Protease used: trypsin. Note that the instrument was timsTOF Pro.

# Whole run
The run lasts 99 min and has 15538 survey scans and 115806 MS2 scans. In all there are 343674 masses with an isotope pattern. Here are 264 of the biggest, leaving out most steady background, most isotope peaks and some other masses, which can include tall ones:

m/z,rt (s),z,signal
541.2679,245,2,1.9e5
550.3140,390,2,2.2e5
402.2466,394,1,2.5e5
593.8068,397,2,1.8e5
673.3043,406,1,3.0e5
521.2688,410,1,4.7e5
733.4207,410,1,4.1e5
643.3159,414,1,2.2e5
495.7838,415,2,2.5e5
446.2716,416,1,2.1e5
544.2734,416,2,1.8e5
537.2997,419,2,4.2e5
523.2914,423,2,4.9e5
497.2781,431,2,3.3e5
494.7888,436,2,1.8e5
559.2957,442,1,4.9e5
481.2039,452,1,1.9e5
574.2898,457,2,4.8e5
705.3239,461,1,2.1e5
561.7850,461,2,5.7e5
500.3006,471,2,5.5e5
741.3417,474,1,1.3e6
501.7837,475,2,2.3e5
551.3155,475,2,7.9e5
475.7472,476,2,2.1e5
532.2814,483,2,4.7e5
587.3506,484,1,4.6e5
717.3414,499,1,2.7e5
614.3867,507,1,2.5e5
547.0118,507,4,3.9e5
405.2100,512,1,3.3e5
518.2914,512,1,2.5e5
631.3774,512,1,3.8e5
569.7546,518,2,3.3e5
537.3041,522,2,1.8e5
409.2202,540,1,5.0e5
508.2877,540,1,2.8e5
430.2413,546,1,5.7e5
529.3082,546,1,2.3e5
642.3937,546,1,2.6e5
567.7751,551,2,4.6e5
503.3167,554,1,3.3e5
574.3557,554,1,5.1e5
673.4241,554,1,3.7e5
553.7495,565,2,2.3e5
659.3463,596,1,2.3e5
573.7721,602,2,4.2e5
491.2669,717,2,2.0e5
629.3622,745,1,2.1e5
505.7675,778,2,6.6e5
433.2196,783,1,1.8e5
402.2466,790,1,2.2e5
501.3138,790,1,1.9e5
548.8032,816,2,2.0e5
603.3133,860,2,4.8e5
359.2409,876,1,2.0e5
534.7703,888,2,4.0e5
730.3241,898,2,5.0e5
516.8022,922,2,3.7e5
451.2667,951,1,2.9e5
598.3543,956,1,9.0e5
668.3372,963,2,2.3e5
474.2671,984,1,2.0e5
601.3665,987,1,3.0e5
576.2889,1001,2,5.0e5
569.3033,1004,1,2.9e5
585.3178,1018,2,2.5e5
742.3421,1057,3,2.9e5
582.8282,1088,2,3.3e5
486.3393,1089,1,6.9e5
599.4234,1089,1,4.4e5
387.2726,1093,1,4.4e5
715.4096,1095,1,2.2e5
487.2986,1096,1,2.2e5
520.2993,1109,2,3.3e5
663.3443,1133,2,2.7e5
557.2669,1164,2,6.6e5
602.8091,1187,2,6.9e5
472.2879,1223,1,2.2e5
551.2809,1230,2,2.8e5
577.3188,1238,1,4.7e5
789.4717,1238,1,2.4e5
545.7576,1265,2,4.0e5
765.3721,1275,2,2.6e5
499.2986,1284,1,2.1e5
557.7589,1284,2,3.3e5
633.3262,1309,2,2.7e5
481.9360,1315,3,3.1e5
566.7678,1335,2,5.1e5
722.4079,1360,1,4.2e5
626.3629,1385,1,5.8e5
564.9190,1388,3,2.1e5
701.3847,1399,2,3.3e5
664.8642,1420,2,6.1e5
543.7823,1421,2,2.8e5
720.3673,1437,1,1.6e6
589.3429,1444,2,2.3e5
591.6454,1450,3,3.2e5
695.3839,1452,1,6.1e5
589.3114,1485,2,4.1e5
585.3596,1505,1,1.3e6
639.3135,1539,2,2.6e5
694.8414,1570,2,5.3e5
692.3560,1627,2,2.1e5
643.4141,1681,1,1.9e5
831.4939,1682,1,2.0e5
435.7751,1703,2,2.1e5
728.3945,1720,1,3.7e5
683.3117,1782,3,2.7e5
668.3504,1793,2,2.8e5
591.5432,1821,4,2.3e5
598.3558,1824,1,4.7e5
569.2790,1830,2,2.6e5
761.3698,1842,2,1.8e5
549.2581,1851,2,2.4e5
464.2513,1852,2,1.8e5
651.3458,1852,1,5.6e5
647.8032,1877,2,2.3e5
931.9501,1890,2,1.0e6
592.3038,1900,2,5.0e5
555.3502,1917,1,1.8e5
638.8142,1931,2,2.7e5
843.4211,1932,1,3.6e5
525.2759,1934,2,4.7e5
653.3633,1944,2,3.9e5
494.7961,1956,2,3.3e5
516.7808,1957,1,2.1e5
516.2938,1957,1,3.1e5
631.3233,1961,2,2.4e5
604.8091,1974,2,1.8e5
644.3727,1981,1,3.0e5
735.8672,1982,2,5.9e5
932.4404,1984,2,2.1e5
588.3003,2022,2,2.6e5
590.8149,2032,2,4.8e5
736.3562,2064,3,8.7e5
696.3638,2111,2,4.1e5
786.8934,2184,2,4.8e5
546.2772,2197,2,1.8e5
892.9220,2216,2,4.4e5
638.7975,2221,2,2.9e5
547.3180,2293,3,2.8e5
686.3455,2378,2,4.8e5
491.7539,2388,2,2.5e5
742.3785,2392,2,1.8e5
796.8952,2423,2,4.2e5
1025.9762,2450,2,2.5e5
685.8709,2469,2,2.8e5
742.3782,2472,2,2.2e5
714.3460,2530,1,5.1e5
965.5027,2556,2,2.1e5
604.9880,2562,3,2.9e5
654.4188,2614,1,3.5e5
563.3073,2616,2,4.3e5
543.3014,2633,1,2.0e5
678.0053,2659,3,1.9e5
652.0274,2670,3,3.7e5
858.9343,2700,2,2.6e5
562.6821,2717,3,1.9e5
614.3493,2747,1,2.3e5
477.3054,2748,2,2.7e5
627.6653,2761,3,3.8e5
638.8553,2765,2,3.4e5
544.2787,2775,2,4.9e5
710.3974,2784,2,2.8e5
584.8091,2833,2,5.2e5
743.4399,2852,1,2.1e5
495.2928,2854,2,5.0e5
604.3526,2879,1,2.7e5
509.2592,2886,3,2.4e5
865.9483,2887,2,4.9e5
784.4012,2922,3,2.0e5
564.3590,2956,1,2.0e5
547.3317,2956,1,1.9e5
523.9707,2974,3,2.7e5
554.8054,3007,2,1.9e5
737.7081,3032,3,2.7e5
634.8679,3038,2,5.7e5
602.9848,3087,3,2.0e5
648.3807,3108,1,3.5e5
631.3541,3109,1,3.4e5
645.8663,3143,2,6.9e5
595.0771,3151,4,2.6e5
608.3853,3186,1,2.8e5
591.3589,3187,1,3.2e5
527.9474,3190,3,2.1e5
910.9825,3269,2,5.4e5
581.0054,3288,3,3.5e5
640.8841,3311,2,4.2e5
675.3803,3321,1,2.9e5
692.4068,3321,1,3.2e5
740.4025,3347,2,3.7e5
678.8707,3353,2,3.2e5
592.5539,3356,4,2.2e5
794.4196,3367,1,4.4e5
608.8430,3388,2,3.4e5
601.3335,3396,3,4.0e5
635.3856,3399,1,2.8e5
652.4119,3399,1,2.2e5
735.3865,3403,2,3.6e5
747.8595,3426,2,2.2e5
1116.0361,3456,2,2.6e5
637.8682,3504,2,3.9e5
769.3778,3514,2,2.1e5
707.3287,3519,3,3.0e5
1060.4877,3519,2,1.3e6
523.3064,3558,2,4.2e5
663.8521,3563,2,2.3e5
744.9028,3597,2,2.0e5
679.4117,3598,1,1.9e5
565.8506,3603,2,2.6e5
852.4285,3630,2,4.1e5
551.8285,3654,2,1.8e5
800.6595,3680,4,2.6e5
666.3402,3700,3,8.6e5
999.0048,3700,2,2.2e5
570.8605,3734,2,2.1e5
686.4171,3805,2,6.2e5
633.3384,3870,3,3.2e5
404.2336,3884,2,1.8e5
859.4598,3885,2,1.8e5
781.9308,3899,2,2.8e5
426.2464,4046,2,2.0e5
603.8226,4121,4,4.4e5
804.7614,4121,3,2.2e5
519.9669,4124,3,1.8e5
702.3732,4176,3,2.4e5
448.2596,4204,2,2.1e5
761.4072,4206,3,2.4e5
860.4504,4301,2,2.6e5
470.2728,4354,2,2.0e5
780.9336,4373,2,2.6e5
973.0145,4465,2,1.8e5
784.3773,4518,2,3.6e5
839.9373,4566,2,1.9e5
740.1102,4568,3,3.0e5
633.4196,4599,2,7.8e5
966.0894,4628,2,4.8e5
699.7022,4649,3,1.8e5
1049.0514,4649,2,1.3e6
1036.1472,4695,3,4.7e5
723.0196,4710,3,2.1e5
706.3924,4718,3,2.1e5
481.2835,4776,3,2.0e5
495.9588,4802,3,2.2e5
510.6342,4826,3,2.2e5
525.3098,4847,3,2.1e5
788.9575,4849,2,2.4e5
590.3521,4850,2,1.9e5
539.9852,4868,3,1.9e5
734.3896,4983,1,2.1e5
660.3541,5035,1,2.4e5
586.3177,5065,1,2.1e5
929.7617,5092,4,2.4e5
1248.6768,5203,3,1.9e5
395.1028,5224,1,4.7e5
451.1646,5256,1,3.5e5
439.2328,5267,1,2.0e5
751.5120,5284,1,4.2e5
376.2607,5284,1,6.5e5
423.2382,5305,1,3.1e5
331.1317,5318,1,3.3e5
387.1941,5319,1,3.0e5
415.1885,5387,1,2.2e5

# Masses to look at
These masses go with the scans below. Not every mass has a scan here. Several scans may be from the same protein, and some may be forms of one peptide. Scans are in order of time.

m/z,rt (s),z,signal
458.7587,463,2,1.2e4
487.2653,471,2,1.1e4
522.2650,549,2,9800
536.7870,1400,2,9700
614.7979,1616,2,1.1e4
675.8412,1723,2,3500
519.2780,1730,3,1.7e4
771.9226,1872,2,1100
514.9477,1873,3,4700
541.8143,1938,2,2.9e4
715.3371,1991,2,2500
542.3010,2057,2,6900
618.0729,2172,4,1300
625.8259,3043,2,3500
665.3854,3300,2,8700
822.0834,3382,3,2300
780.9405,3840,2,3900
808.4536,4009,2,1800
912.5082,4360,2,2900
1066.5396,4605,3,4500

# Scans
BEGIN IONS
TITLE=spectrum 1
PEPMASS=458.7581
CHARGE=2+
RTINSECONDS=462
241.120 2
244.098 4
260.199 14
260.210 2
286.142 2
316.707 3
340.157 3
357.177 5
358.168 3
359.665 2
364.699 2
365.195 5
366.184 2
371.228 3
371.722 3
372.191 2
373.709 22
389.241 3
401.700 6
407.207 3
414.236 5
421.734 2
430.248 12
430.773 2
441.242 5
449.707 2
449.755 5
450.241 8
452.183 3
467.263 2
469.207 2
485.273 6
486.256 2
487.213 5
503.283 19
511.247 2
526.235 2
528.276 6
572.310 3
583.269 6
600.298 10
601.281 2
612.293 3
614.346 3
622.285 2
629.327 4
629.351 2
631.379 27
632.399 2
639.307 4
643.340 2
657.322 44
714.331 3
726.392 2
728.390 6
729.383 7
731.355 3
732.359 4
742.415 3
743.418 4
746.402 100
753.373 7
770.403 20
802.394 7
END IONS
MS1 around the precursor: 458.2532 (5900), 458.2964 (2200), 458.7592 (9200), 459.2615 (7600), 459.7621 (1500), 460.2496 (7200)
Match: GIDKNEIK
Chance of being right: 99%
Ions assigned:
  260.20 y2
  389.24 y3
  503.28 y4
  631.38 y5
  746.40 y6
  373.71 y6²⁺
  430.25 y7²⁺
  286.14 b3
  414.24 b4
  528.28 b5
  657.32 b6
  770.40 b7
  371.23 y3-H2O
  485.27 y4-H2O
  486.26 y4-NH3
  614.35 y5-NH3
  728.39 y6-H2O
  729.38 y6-NH3
  364.70 y6-H2O²⁺
  365.20 y6-NH3²⁺
  421.73 y7-NH3²⁺
  511.25 b5-NH3
  639.31 b6-H2O
  753.37 b7-NH3
  629.33 a6
  742.42 a7
  449.76 parent-H2O²⁺
  450.24 parent-NH3²⁺
  357.18 NEI internal
  372.19 KNE internal
  487.21 DKNE internal

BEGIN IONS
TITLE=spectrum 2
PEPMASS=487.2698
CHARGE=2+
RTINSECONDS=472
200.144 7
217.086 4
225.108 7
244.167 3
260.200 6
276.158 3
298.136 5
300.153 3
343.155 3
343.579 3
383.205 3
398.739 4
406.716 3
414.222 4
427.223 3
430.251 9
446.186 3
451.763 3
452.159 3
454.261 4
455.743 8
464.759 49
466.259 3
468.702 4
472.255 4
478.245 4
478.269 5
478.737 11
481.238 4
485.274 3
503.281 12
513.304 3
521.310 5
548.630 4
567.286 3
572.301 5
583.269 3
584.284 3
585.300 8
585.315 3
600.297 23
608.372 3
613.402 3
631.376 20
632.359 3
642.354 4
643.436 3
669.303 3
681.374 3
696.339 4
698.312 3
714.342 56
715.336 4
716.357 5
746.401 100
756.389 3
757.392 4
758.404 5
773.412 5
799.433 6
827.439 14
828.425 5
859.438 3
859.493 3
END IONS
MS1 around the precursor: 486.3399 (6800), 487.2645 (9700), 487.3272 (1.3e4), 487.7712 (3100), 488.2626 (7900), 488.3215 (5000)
Against scan 1, this peptide measures about 57.02 Da heavier. Recurring here: scan 1's y2, y4, y5, y6 and y7²⁺. Shifted by that mass: that scan's b5 to 585.30, b6 to 714.34, b7 to 827.44.
Match: [Carbamidomethyl]-GIDKNEIK
Chance of being right: 85%
Alternative assignments: anything else (15%)
Ions assigned:
  260.20 y2
  503.28 y4
  631.38 y5
  746.40 y6
  859.49 y7
  430.25 y7²⁺
  343.16 b3
  585.30 b5
  714.34 b6
  827.44 b7
  414.22 b7²⁺
  485.27 y4-H2O
  567.29 b5-H2O
  696.34 b6-H2O
  799.43 a7
  478.27 parent-H2O²⁺

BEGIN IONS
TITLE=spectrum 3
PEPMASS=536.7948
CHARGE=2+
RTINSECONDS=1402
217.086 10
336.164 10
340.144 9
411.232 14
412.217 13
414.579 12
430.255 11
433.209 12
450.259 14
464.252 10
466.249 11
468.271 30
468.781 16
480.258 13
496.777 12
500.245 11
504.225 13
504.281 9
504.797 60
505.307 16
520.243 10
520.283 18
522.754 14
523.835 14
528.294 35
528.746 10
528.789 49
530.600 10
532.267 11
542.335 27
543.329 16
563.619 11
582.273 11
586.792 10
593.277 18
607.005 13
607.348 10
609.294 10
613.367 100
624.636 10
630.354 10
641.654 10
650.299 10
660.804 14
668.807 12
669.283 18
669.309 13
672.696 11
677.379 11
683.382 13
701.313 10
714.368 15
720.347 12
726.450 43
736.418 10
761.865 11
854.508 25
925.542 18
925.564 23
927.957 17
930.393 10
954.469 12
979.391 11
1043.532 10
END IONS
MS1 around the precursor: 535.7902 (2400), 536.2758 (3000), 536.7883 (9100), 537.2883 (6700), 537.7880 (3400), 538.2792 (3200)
Match: M[Oxidation]AQLAIQGPK
Chance of being right: 99%
Ions assigned:
  542.34 y5
  613.37 y6
  726.45 y7
  854.51 y8
  925.54 y9
  411.23 y4-H2O
  412.22 y4-NH3
  504.80 parent-CH4SO²⁺

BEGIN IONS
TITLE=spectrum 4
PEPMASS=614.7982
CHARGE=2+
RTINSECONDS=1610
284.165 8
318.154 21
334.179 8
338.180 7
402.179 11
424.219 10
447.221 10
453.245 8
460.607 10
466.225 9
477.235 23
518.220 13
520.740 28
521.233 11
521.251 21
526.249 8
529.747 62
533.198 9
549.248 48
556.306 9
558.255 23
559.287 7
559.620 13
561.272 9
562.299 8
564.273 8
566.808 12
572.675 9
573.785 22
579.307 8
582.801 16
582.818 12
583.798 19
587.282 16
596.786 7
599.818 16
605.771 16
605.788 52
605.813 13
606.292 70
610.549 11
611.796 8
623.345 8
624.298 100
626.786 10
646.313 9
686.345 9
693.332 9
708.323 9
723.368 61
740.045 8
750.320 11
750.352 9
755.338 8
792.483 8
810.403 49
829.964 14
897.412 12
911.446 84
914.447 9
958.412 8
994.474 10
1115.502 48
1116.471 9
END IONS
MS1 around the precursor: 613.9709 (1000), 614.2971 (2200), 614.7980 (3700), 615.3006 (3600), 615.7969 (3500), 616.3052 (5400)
Match: IGM[Oxidation]TSVFSADGK
Chance of being right: 99%
Ions assigned:
  477.24 y5
  624.30 y6
  723.37 y7
  810.40 y8
  911.45 y9
  529.75 y10²⁺
  1115.50 y11
  558.26 y11²⁺
  318.15 b3
  447.22 y9-H2O²⁺
  520.74 y10-H2O²⁺
  521.23 y10-NH3²⁺
  549.25 y11-H2O²⁺
  587.28 b6-H2O
  582.80 parent-CH4SO²⁺
  605.79 parent-H2O²⁺
  606.29 parent-NH3²⁺
  334.18 SVF internal

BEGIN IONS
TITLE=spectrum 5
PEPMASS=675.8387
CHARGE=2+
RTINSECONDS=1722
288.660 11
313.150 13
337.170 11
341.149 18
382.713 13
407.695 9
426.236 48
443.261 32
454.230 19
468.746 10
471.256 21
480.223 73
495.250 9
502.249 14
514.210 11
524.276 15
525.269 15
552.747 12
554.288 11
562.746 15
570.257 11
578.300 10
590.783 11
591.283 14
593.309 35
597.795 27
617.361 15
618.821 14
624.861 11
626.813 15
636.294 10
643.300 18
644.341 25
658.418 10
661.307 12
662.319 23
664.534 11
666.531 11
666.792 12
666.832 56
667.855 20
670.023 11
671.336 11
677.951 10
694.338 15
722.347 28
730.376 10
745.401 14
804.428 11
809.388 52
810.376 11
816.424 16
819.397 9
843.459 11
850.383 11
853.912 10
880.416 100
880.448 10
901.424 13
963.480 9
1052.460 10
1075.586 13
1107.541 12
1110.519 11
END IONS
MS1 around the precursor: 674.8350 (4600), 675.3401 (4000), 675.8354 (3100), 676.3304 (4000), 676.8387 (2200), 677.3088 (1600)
Match: VGSNIASEIGTM[Oxidation]R
Chance of being right: 99%
Ions assigned:
  480.22 y4
  593.31 y5
  722.35 y6
  809.39 y7
  880.42 y8
  1107.54 y10
  597.80 y11²⁺
  471.26 b5
  816.42 y8-CH4SO
  341.15 b4-NH3
  454.23 b5-NH3
  524.28 b6-H2O
  525.27 b6-NH3
  443.26 a5
  666.83 parent-H2O²⁺

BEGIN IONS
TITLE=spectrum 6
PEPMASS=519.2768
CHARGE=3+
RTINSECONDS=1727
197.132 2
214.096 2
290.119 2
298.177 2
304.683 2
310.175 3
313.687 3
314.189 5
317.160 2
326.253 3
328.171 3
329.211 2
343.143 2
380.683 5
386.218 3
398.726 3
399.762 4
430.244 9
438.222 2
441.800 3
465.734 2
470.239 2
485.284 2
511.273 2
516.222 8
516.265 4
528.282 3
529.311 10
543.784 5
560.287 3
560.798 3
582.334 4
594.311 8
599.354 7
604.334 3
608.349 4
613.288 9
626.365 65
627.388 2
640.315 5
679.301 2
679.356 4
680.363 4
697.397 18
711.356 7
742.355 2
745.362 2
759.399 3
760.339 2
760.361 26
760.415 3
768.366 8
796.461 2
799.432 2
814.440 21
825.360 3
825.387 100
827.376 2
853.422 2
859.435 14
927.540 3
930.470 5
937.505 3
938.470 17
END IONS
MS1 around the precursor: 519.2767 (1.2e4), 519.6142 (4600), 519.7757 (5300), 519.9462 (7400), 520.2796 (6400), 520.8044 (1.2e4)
Match: GKGAP[Oxidation]EGFVAPVTPGR
Chance of being right: 35%
Alternative assignments: anything else (65%)
Ions assigned:
  430.24 y4
  529.31 y5
  626.37 y6
  313.69 y6²⁺
  697.40 y7
  796.46 y8
  613.29 b7
  760.36 b8
  380.68 b8²⁺
  859.44 b9
  930.47 b10
  465.73 b10²⁺
  608.35 y6-H2O
  304.68 y6-H2O²⁺
  680.36 y7-NH3
  742.36 b8-H2O
  298.18 PVT internal

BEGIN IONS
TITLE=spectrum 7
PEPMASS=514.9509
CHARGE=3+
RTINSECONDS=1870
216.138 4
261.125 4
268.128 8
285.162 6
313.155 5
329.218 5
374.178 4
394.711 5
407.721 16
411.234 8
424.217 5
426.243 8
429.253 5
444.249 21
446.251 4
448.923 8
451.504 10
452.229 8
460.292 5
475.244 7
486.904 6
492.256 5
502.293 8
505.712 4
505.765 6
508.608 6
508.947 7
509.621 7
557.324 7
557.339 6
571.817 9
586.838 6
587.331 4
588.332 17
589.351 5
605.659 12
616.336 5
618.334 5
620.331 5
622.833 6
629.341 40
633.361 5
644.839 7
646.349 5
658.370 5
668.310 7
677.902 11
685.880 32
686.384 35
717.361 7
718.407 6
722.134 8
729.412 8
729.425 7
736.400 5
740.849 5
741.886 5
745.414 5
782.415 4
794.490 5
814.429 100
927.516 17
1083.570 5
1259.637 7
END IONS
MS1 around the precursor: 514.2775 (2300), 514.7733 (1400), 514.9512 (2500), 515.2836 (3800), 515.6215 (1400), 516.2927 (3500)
Match: ATIDSKIPEGALAEK
Chance of being right: 99%
Ions assigned:
  588.33 y6
  814.43 y8
  407.72 y8²⁺
  927.52 y9
  571.82 y11²⁺
  629.34 y12²⁺
  685.88 y13²⁺
  736.40 y14²⁺
  616.34 b6
  729.41 b7
  1083.57 b11
  620.33 y12-H2O²⁺
  508.95 parent-H2O³⁺
  329.22 SKI internal
  444.25 IDSK internal
  686.38 y13²⁺ iso1

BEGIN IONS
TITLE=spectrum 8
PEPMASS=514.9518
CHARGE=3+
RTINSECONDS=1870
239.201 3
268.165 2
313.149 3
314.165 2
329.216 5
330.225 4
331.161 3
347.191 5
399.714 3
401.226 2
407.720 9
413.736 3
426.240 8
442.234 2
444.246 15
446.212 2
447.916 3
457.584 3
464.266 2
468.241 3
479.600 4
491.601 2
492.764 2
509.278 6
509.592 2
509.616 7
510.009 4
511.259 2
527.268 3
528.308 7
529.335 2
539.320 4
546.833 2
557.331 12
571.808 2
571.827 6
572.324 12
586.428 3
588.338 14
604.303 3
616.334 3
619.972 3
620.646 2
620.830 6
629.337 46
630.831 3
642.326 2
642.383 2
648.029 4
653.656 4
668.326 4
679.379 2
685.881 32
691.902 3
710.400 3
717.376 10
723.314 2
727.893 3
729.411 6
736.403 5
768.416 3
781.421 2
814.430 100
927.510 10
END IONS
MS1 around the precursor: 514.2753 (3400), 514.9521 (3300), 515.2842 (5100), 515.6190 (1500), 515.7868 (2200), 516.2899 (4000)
The same precursor as scan 7 and at about the same time. The peaks in common include that scan's y6, y8, y8²⁺, y9, y11²⁺, y12²⁺, y13²⁺ and y14²⁺.
Match: ATIDSKIPEGALAEK
Chance of being right: 99%
Ions assigned:
  347.19 y3
  588.34 y6
  717.38 y7
  814.43 y8
  407.72 y8²⁺
  927.51 y9
  464.27 y9²⁺
  528.31 y10²⁺
  571.83 y11²⁺
  629.34 y12²⁺
  685.88 y13²⁺
  736.40 y14²⁺
  616.33 b6
  729.41 b7
  413.74 b8²⁺
  620.83 y12-NH3²⁺
  727.89 y14-NH3²⁺
  268.17 b3-H2O
  509.28 parent-NH3³⁺
  313.15 DSK-H2O internal
  329.22 SKI internal
  331.16 DSK internal
  444.25 IDSK internal
  468.24 PEGAL internal
  509.62 parent-NH3³⁺ iso1

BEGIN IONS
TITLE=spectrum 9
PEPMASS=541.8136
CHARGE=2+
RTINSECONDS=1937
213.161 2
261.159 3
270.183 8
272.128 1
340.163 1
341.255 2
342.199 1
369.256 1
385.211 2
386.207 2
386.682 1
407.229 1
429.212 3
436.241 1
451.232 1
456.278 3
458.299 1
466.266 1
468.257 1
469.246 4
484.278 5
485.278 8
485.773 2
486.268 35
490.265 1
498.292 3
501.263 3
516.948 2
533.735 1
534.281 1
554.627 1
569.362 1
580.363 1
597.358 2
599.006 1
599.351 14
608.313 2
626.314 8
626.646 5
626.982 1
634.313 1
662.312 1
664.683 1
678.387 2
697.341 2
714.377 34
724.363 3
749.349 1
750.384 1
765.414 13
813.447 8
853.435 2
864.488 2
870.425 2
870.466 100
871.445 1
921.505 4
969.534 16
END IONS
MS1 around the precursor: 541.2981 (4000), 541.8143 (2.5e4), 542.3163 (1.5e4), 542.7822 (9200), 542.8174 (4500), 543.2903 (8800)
Match: IVGVDLPQNK
Chance of being right: 99%
Ions assigned:
  261.16 y2
  486.27 y4
  599.35 y5
  714.38 y6
  813.45 y7
  407.23 y7²⁺
  870.47 y8
  969.53 y9
  485.28 y9²⁺
  213.16 b2
  270.18 b3
  369.26 b4
  484.28 b5
  597.36 b6
  468.26 y4-H2O
  469.25 y4-NH3
  697.34 y6-NH3
  853.44 y8-NH3
  466.27 b5-H2O
  341.26 a4
  340.16 PQN internal
  385.21 GVDL internal

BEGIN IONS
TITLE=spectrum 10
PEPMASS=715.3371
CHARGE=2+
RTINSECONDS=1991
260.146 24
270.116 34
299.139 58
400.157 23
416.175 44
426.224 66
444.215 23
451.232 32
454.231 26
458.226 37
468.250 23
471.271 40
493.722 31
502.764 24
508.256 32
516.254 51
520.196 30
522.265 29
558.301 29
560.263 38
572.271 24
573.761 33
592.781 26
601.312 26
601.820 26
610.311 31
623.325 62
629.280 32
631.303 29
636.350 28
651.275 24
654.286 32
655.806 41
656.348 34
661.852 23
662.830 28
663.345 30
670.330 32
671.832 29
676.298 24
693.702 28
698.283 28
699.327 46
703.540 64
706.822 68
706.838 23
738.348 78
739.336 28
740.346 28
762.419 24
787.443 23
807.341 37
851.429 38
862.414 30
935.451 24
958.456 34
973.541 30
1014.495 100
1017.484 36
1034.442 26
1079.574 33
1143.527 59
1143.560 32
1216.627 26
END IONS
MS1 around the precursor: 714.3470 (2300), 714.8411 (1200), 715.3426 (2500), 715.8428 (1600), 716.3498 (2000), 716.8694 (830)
Match: NTAEYIDTIM[Oxidation]SR
Chance of being right: 75%
Alternative assignments: anything else (25%)
Ions assigned:
  522.27 y4
  623.33 y5
  738.35 y6
  851.43 y7
  426.22 y7²⁺
  1014.50 y8
  1143.53 y9
  572.27 y9²⁺
  416.18 b4
  807.34 b7
  706.82 parent-NH3²⁺

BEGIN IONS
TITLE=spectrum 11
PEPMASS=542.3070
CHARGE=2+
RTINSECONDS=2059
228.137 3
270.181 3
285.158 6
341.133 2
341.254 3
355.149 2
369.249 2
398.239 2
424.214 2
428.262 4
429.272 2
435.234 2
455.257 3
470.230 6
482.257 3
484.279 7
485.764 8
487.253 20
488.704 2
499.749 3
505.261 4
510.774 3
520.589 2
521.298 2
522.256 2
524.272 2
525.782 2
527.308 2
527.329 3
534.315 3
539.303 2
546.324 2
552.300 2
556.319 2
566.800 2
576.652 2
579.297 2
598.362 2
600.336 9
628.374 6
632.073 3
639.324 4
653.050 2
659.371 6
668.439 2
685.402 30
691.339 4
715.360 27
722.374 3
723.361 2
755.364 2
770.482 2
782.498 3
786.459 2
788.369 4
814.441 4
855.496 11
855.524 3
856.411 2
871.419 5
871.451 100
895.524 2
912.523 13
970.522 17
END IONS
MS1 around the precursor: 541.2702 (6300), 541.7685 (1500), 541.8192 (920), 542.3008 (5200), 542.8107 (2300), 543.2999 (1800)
Against scan 9, this peptide measures about 0.99 Da heavier. Recurring here: scan 9's b3, b4 and b5. Moved by the same mass: scan 9's y4 to 487.25, y5 to 600.34, y6 to 715.36, y7 to 814.44, y8 to 871.45.
Match: IVGVDLPQN[Deamidated]K
Chance of being right: 60%
Alternative assignments: IVGVDLPQ[Deamidated]NK (35%)
Ions assigned for the leading candidate:
  487.25 y4
  600.34 y5
  715.36 y6
  814.44 y7
  871.45 y8
  970.52 y9
  485.76 y9²⁺
  270.18 b3
  369.25 b4
  484.28 b5
  470.23 y4-NH3
  341.25 a4

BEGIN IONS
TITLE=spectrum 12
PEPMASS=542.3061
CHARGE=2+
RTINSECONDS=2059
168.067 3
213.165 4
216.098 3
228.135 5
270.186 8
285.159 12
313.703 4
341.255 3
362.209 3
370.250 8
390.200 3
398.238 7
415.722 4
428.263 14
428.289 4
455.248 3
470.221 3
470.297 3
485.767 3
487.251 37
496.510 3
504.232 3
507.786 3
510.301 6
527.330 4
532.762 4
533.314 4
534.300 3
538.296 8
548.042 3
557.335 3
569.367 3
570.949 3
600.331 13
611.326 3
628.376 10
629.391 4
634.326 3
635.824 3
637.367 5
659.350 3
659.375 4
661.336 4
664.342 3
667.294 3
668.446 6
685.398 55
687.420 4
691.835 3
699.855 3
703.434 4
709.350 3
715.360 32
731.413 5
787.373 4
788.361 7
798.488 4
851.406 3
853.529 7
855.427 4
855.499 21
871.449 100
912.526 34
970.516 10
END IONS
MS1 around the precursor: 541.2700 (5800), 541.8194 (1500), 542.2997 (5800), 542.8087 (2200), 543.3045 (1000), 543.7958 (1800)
Compared with scan 9, the neutral mass is about 0.99 Da heavier. Recurring here: that scan's b3. Shifted by that mass: scan 9's y4 to 487.25, y5 to 600.33, y6 to 715.36, y8 to 871.45, y9 to 970.52.
Match: IVGVDLPQN[Deamidated]K
Chance of being right: 60%
Alternative assignments: IVGVDLPQ[Deamidated]NK (40%)
Ions assigned for the leading candidate:
  390.20 y3
  487.25 y4
  600.33 y5
  715.36 y6
  871.45 y8
  970.52 y9
  485.77 y9²⁺
  270.19 b3
  470.22 y4-NH3

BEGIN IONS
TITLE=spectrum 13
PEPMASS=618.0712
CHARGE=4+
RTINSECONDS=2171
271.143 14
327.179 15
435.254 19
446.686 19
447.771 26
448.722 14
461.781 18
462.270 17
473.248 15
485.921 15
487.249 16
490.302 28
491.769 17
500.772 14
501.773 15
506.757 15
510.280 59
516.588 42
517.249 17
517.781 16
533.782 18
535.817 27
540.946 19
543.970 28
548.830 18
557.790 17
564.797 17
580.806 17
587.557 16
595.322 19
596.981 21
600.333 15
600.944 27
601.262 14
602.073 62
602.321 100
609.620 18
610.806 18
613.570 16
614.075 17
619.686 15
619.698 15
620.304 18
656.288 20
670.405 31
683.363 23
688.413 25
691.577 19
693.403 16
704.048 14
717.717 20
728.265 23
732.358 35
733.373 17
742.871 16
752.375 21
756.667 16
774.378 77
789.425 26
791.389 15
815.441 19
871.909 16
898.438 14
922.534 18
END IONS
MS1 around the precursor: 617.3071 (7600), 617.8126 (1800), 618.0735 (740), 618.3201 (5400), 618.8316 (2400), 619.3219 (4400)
Match: RVVVFSPHPDDDVISM[Oxidation]GGTLRR
Chance of being right: 60%
Alternative assignments: anything else (40%)
Ions assigned:
  774.38 y14²⁺
  516.59 y14³⁺
  688.41 b6
  922.53 b8
  670.41 b6-H2O
  602.07 parent-CH4SO⁴⁺
  613.57 parent-H2O⁴⁺
  602.32 parent-CH4SO⁴⁺ iso1

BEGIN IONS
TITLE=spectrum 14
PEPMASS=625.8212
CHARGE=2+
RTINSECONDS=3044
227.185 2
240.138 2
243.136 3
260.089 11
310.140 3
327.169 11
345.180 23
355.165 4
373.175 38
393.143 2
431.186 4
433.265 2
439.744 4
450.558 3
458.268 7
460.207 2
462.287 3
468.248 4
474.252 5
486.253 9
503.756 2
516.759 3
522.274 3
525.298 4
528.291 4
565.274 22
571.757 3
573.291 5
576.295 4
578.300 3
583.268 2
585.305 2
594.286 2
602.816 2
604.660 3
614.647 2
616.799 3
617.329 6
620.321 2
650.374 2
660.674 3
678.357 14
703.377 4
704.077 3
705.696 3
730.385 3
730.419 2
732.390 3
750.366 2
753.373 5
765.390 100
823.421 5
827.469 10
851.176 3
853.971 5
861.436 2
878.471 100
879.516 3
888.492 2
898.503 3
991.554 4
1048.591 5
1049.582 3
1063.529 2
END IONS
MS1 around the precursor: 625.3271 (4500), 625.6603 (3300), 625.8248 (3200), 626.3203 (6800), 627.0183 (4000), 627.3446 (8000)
Match: SDGIISLNEFR
Chance of being right: 75%
Alternative assignments: anything else (25%)
Ions assigned:
  565.27 y4
  678.36 y5
  765.39 y6
  878.47 y7
  439.74 y7²⁺
  991.55 y8
  1048.59 y9
  260.09 b3
  373.18 b4
  486.25 b5
  573.29 b6
  861.44 y7-NH3
  355.17 b4-H2O
  468.25 b5-H2O
  345.18 a4

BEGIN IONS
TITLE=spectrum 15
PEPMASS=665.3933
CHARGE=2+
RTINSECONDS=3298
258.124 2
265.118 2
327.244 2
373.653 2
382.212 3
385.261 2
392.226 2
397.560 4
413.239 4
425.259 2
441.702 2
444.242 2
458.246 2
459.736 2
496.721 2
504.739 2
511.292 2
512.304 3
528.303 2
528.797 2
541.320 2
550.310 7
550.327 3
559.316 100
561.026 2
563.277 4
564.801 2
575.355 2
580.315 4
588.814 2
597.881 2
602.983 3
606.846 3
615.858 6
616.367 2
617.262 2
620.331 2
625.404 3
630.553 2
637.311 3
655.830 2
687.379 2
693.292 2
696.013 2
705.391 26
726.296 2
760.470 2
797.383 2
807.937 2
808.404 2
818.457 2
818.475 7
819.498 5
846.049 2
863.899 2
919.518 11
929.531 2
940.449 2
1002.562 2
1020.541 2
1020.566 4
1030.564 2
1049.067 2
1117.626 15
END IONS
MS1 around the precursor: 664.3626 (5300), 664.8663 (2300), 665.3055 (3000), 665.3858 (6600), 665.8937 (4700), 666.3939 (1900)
Match: VLPTTIPAGFSVK
Chance of being right: 99%
Ions assigned:
  705.39 y7
  818.48 y8
  919.52 y9
  1020.57 y10
  1117.63 y11
  559.32 y11²⁺
  615.86 y12²⁺
  512.30 b5
  687.38 y7-H2O
  1002.56 y10-H2O
  550.31 y11-H2O²⁺
  606.85 y12-H2O²⁺
  413.24 LPTT internal

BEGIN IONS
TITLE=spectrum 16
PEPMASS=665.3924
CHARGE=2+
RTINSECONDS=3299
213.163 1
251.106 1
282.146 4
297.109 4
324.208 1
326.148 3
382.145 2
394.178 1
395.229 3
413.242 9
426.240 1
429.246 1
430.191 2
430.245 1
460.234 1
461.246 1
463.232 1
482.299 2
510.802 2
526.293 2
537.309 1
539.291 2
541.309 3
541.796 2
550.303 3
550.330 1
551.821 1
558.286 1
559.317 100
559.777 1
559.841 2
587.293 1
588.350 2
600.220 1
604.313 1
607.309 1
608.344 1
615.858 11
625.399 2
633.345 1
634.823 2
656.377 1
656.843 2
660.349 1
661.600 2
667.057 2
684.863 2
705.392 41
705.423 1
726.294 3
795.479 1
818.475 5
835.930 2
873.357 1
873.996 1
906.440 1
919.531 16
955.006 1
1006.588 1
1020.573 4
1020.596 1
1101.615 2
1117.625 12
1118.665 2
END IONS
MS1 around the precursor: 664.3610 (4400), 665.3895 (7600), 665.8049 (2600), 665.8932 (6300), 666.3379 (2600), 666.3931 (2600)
The same precursor as scan 15 and at about the same time. The peaks in common include scan 15's y7, y8, y9, y10, y11, y11²⁺ and y12²⁺.
Match: VLPTTIPAGFSVK
Chance of being right: 99%
Ions assigned:
  537.31 y5
  608.34 y6
  705.39 y7
  818.48 y8
  919.53 y9
  1020.57 y10
  1117.63 y11
  559.32 y11²⁺
  615.86 y12²⁺
  213.16 b2
  625.40 b6
  550.30 y11-H2O²⁺
  656.38 parent-H2O²⁺
  413.24 LPTT internal

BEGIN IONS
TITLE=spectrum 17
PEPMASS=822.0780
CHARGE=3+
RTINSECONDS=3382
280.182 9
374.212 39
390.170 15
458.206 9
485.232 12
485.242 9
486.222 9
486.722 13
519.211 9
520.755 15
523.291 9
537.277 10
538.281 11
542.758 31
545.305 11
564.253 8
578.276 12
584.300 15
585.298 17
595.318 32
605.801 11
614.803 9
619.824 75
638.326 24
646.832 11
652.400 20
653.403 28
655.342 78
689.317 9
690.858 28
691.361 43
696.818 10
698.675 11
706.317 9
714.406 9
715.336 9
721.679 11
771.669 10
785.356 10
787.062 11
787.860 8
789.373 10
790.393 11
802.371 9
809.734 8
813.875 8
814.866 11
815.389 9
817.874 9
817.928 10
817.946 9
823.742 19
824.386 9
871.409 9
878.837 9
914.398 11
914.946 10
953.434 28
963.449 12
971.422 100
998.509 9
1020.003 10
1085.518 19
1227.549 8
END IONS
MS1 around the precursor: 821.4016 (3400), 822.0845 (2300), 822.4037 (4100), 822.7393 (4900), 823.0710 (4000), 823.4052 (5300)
Match: IGVPTALTNDANAAAIGEM[Oxidation]TYGAAR
Chance of being right: 90%
Ions assigned:
  374.21 y4
  537.28 y5
  638.33 y6
  785.36 y7
  914.40 y8
  971.42 y9
  486.22 y9²⁺
  542.76 y10²⁺
  578.28 y11²⁺
  963.45 y19²⁺
  652.40 b7

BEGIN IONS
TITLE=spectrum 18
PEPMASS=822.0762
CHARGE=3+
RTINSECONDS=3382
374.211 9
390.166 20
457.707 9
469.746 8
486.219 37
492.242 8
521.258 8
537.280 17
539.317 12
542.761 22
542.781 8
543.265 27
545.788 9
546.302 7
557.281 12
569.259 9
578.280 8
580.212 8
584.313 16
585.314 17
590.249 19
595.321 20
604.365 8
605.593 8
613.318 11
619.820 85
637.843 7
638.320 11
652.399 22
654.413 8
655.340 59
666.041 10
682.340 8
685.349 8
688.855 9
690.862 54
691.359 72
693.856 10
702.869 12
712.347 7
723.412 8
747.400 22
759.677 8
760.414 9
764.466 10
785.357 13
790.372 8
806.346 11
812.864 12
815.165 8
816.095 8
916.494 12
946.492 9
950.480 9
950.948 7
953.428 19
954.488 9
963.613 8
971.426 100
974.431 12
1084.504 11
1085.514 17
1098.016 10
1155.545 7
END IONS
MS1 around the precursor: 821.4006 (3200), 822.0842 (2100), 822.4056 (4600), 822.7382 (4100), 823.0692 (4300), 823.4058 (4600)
The same precursor as scan 17 and at about the same time. Recurring here: scan 17's y4, y5, y6, y7, y9, y9²⁺, y10²⁺ and y11²⁺.
Match: IGVPTALTNDANAAAIGEM[Oxidation]TYGAAR
Chance of being right: 90%
Ions assigned:
  374.21 y4
  537.28 y5
  638.32 y6
  785.36 y7
  457.71 y8²⁺
  971.43 y9
  486.22 y9²⁺
  1084.50 y10
  542.76 y10²⁺
  1155.55 y11
  578.28 y11²⁺
  1098.02 y22²⁺
  539.32 b6
  652.40 b7
  953.43 y9-H2O
  790.37 y16-H2O²⁺
  543.27 y10²⁺ iso1

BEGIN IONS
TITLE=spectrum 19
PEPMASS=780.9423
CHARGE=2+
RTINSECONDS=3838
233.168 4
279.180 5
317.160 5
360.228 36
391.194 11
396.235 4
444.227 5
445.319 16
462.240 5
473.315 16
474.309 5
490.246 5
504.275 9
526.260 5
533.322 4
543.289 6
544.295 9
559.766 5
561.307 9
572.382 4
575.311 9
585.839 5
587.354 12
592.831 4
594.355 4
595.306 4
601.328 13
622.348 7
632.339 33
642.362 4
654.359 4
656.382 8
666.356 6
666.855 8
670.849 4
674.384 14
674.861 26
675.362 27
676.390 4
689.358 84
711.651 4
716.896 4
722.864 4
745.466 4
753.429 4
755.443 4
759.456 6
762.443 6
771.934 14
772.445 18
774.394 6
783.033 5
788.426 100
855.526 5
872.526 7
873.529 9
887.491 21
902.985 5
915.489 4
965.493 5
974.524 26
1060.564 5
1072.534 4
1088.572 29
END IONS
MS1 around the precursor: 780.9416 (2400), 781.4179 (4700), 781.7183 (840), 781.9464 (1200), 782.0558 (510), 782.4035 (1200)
Match: LVFINSVIGGSIDAR
Chance of being right: 45%
Alternative assignments: LVFINSIVGGSIDAR (30%); anything else (25%)
Ions assigned for the leading candidate:
  561.31 y5
  788.43 y8
  887.49 y9
  974.52 y10
  1088.57 y11
  601.33 y12²⁺
  674.86 y13²⁺
  360.23 b3
  473.32 b4
  587.35 b5
  674.38 b6
  543.29 y5-H2O
  666.36 y13-NH3²⁺
  656.38 b6-H2O
  755.44 b7-H2O
  445.32 a4
  771.93 parent-H2O²⁺
  666.86 y13-NH3²⁺ iso1
  675.36 y13²⁺ iso1

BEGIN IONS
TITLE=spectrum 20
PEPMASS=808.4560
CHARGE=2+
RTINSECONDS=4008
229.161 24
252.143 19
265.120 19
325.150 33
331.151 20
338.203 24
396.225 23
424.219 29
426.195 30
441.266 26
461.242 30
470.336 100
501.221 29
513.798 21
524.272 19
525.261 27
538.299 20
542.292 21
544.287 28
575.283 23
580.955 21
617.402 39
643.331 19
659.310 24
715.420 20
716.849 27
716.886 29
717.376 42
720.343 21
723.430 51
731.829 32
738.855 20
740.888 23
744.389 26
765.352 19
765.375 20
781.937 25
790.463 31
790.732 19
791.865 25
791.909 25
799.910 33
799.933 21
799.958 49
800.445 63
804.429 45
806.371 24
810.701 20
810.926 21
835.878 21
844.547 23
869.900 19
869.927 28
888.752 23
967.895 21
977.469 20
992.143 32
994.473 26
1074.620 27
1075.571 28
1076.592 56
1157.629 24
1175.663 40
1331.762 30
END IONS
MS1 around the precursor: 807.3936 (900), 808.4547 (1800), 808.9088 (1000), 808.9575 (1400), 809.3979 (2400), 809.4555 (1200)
Match: GNIGVTTENIFPIIK
Chance of being right: 90%
Ions assigned:
  470.34 y4
  617.40 y5
  1074.62 y9
  1175.66 y10
  1331.76 y12
  542.29 b6
  643.33 b7
  325.15 b4-NH3
  424.22 b5-NH3
  524.27 b6-H2O
  525.26 b6-NH3
  799.93 parent-NH3²⁺

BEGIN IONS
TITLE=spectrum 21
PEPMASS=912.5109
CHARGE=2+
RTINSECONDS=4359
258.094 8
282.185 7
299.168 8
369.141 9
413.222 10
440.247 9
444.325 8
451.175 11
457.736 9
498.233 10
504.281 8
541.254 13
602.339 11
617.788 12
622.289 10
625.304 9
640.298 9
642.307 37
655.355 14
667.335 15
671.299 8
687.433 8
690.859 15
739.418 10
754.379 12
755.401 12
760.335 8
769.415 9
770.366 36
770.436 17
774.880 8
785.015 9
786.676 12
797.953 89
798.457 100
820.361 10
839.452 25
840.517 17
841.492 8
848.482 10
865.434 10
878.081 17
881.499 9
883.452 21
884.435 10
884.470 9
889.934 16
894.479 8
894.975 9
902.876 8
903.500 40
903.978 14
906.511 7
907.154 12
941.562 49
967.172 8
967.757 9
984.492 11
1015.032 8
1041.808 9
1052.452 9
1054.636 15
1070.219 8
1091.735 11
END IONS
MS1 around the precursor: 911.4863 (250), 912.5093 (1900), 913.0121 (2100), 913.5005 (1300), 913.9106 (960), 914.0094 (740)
Match: AGTPLSDGAITPADILAIK
Chance of being right: 90%
Ions assigned:
  444.33 y4
  840.52 y8
  941.56 y9
  1054.64 y10
  797.95 y16²⁺
  848.48 y17²⁺
  440.25 b5
  642.31 b7
  770.37 b9
  883.45 b10
  984.49 b11
  865.43 b10-H2O
  903.50 parent-H2O²⁺
  798.46 y16²⁺ iso1

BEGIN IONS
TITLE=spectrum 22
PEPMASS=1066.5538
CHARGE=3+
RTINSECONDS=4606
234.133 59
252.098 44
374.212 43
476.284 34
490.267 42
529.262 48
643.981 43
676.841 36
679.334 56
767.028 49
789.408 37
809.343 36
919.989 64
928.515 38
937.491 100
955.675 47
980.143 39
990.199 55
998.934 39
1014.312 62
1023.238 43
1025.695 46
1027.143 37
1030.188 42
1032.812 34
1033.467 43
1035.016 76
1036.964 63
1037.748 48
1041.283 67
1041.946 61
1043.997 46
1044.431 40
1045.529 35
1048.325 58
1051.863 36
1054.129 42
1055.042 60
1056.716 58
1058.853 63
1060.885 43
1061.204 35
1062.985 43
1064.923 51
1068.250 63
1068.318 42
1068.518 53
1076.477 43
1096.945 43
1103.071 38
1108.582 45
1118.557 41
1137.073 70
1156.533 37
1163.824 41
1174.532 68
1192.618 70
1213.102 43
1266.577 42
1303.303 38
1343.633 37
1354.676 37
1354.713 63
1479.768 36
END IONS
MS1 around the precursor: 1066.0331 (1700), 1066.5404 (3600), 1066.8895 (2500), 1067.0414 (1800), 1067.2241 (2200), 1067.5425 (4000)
Match: IQFTPDLLPADVIGTM[Oxidation]IYSQKDEQFIAK
Chance of being right: 25%
Alternative assignments: GPGAPWSQFRTYNVTYMGPTLRVAASTLR (20%); anything else (55%)
Ions assigned for the leading candidate:
  1354.71 y24²⁺
  490.27 b4
  928.52 b8
  1060.89 parent-NH3³⁺

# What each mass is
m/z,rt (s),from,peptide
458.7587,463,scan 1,GIDKNEIK
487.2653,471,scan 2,[Carbamidomethyl]-GIDKNEIK
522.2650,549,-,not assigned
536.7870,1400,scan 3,M[Oxidation]AQLAIQGPK
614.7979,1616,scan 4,IGM[Oxidation]TSVFSADGK
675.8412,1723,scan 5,VGSNIASEIGTM[Oxidation]R
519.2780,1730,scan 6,GKGAP[Oxidation]EGFVAPVTPGR (only a guess)
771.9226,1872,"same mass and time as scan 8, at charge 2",ATIDSKIPEGALAEK
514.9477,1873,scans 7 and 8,ATIDSKIPEGALAEK
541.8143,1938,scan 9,IVGVDLPQNK
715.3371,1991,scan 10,NTAEYIDTIM[Oxidation]SR (uncertain)
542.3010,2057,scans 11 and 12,IVGVDLPQN[Deamidated]K (site uncertain)
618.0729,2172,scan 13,RVVVFSPHPDDDVISM[Oxidation]GGTLRR (uncertain)
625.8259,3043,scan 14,SDGIISLNEFR (uncertain)
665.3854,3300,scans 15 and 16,VLPTTIPAGFSVK
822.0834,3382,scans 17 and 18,IGVPTALTNDANAAAIGEM[Oxidation]TYGAAR
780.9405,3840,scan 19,LVFINSVIGGSIDAR (only a guess)
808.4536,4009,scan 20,GNIGVTTENIFPIIK
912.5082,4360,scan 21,AGTPLSDGAITPADILAIK
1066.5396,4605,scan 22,IQFTPDLLPADVIGTM[Oxidation]IYSQKDEQFIAK (only a guess)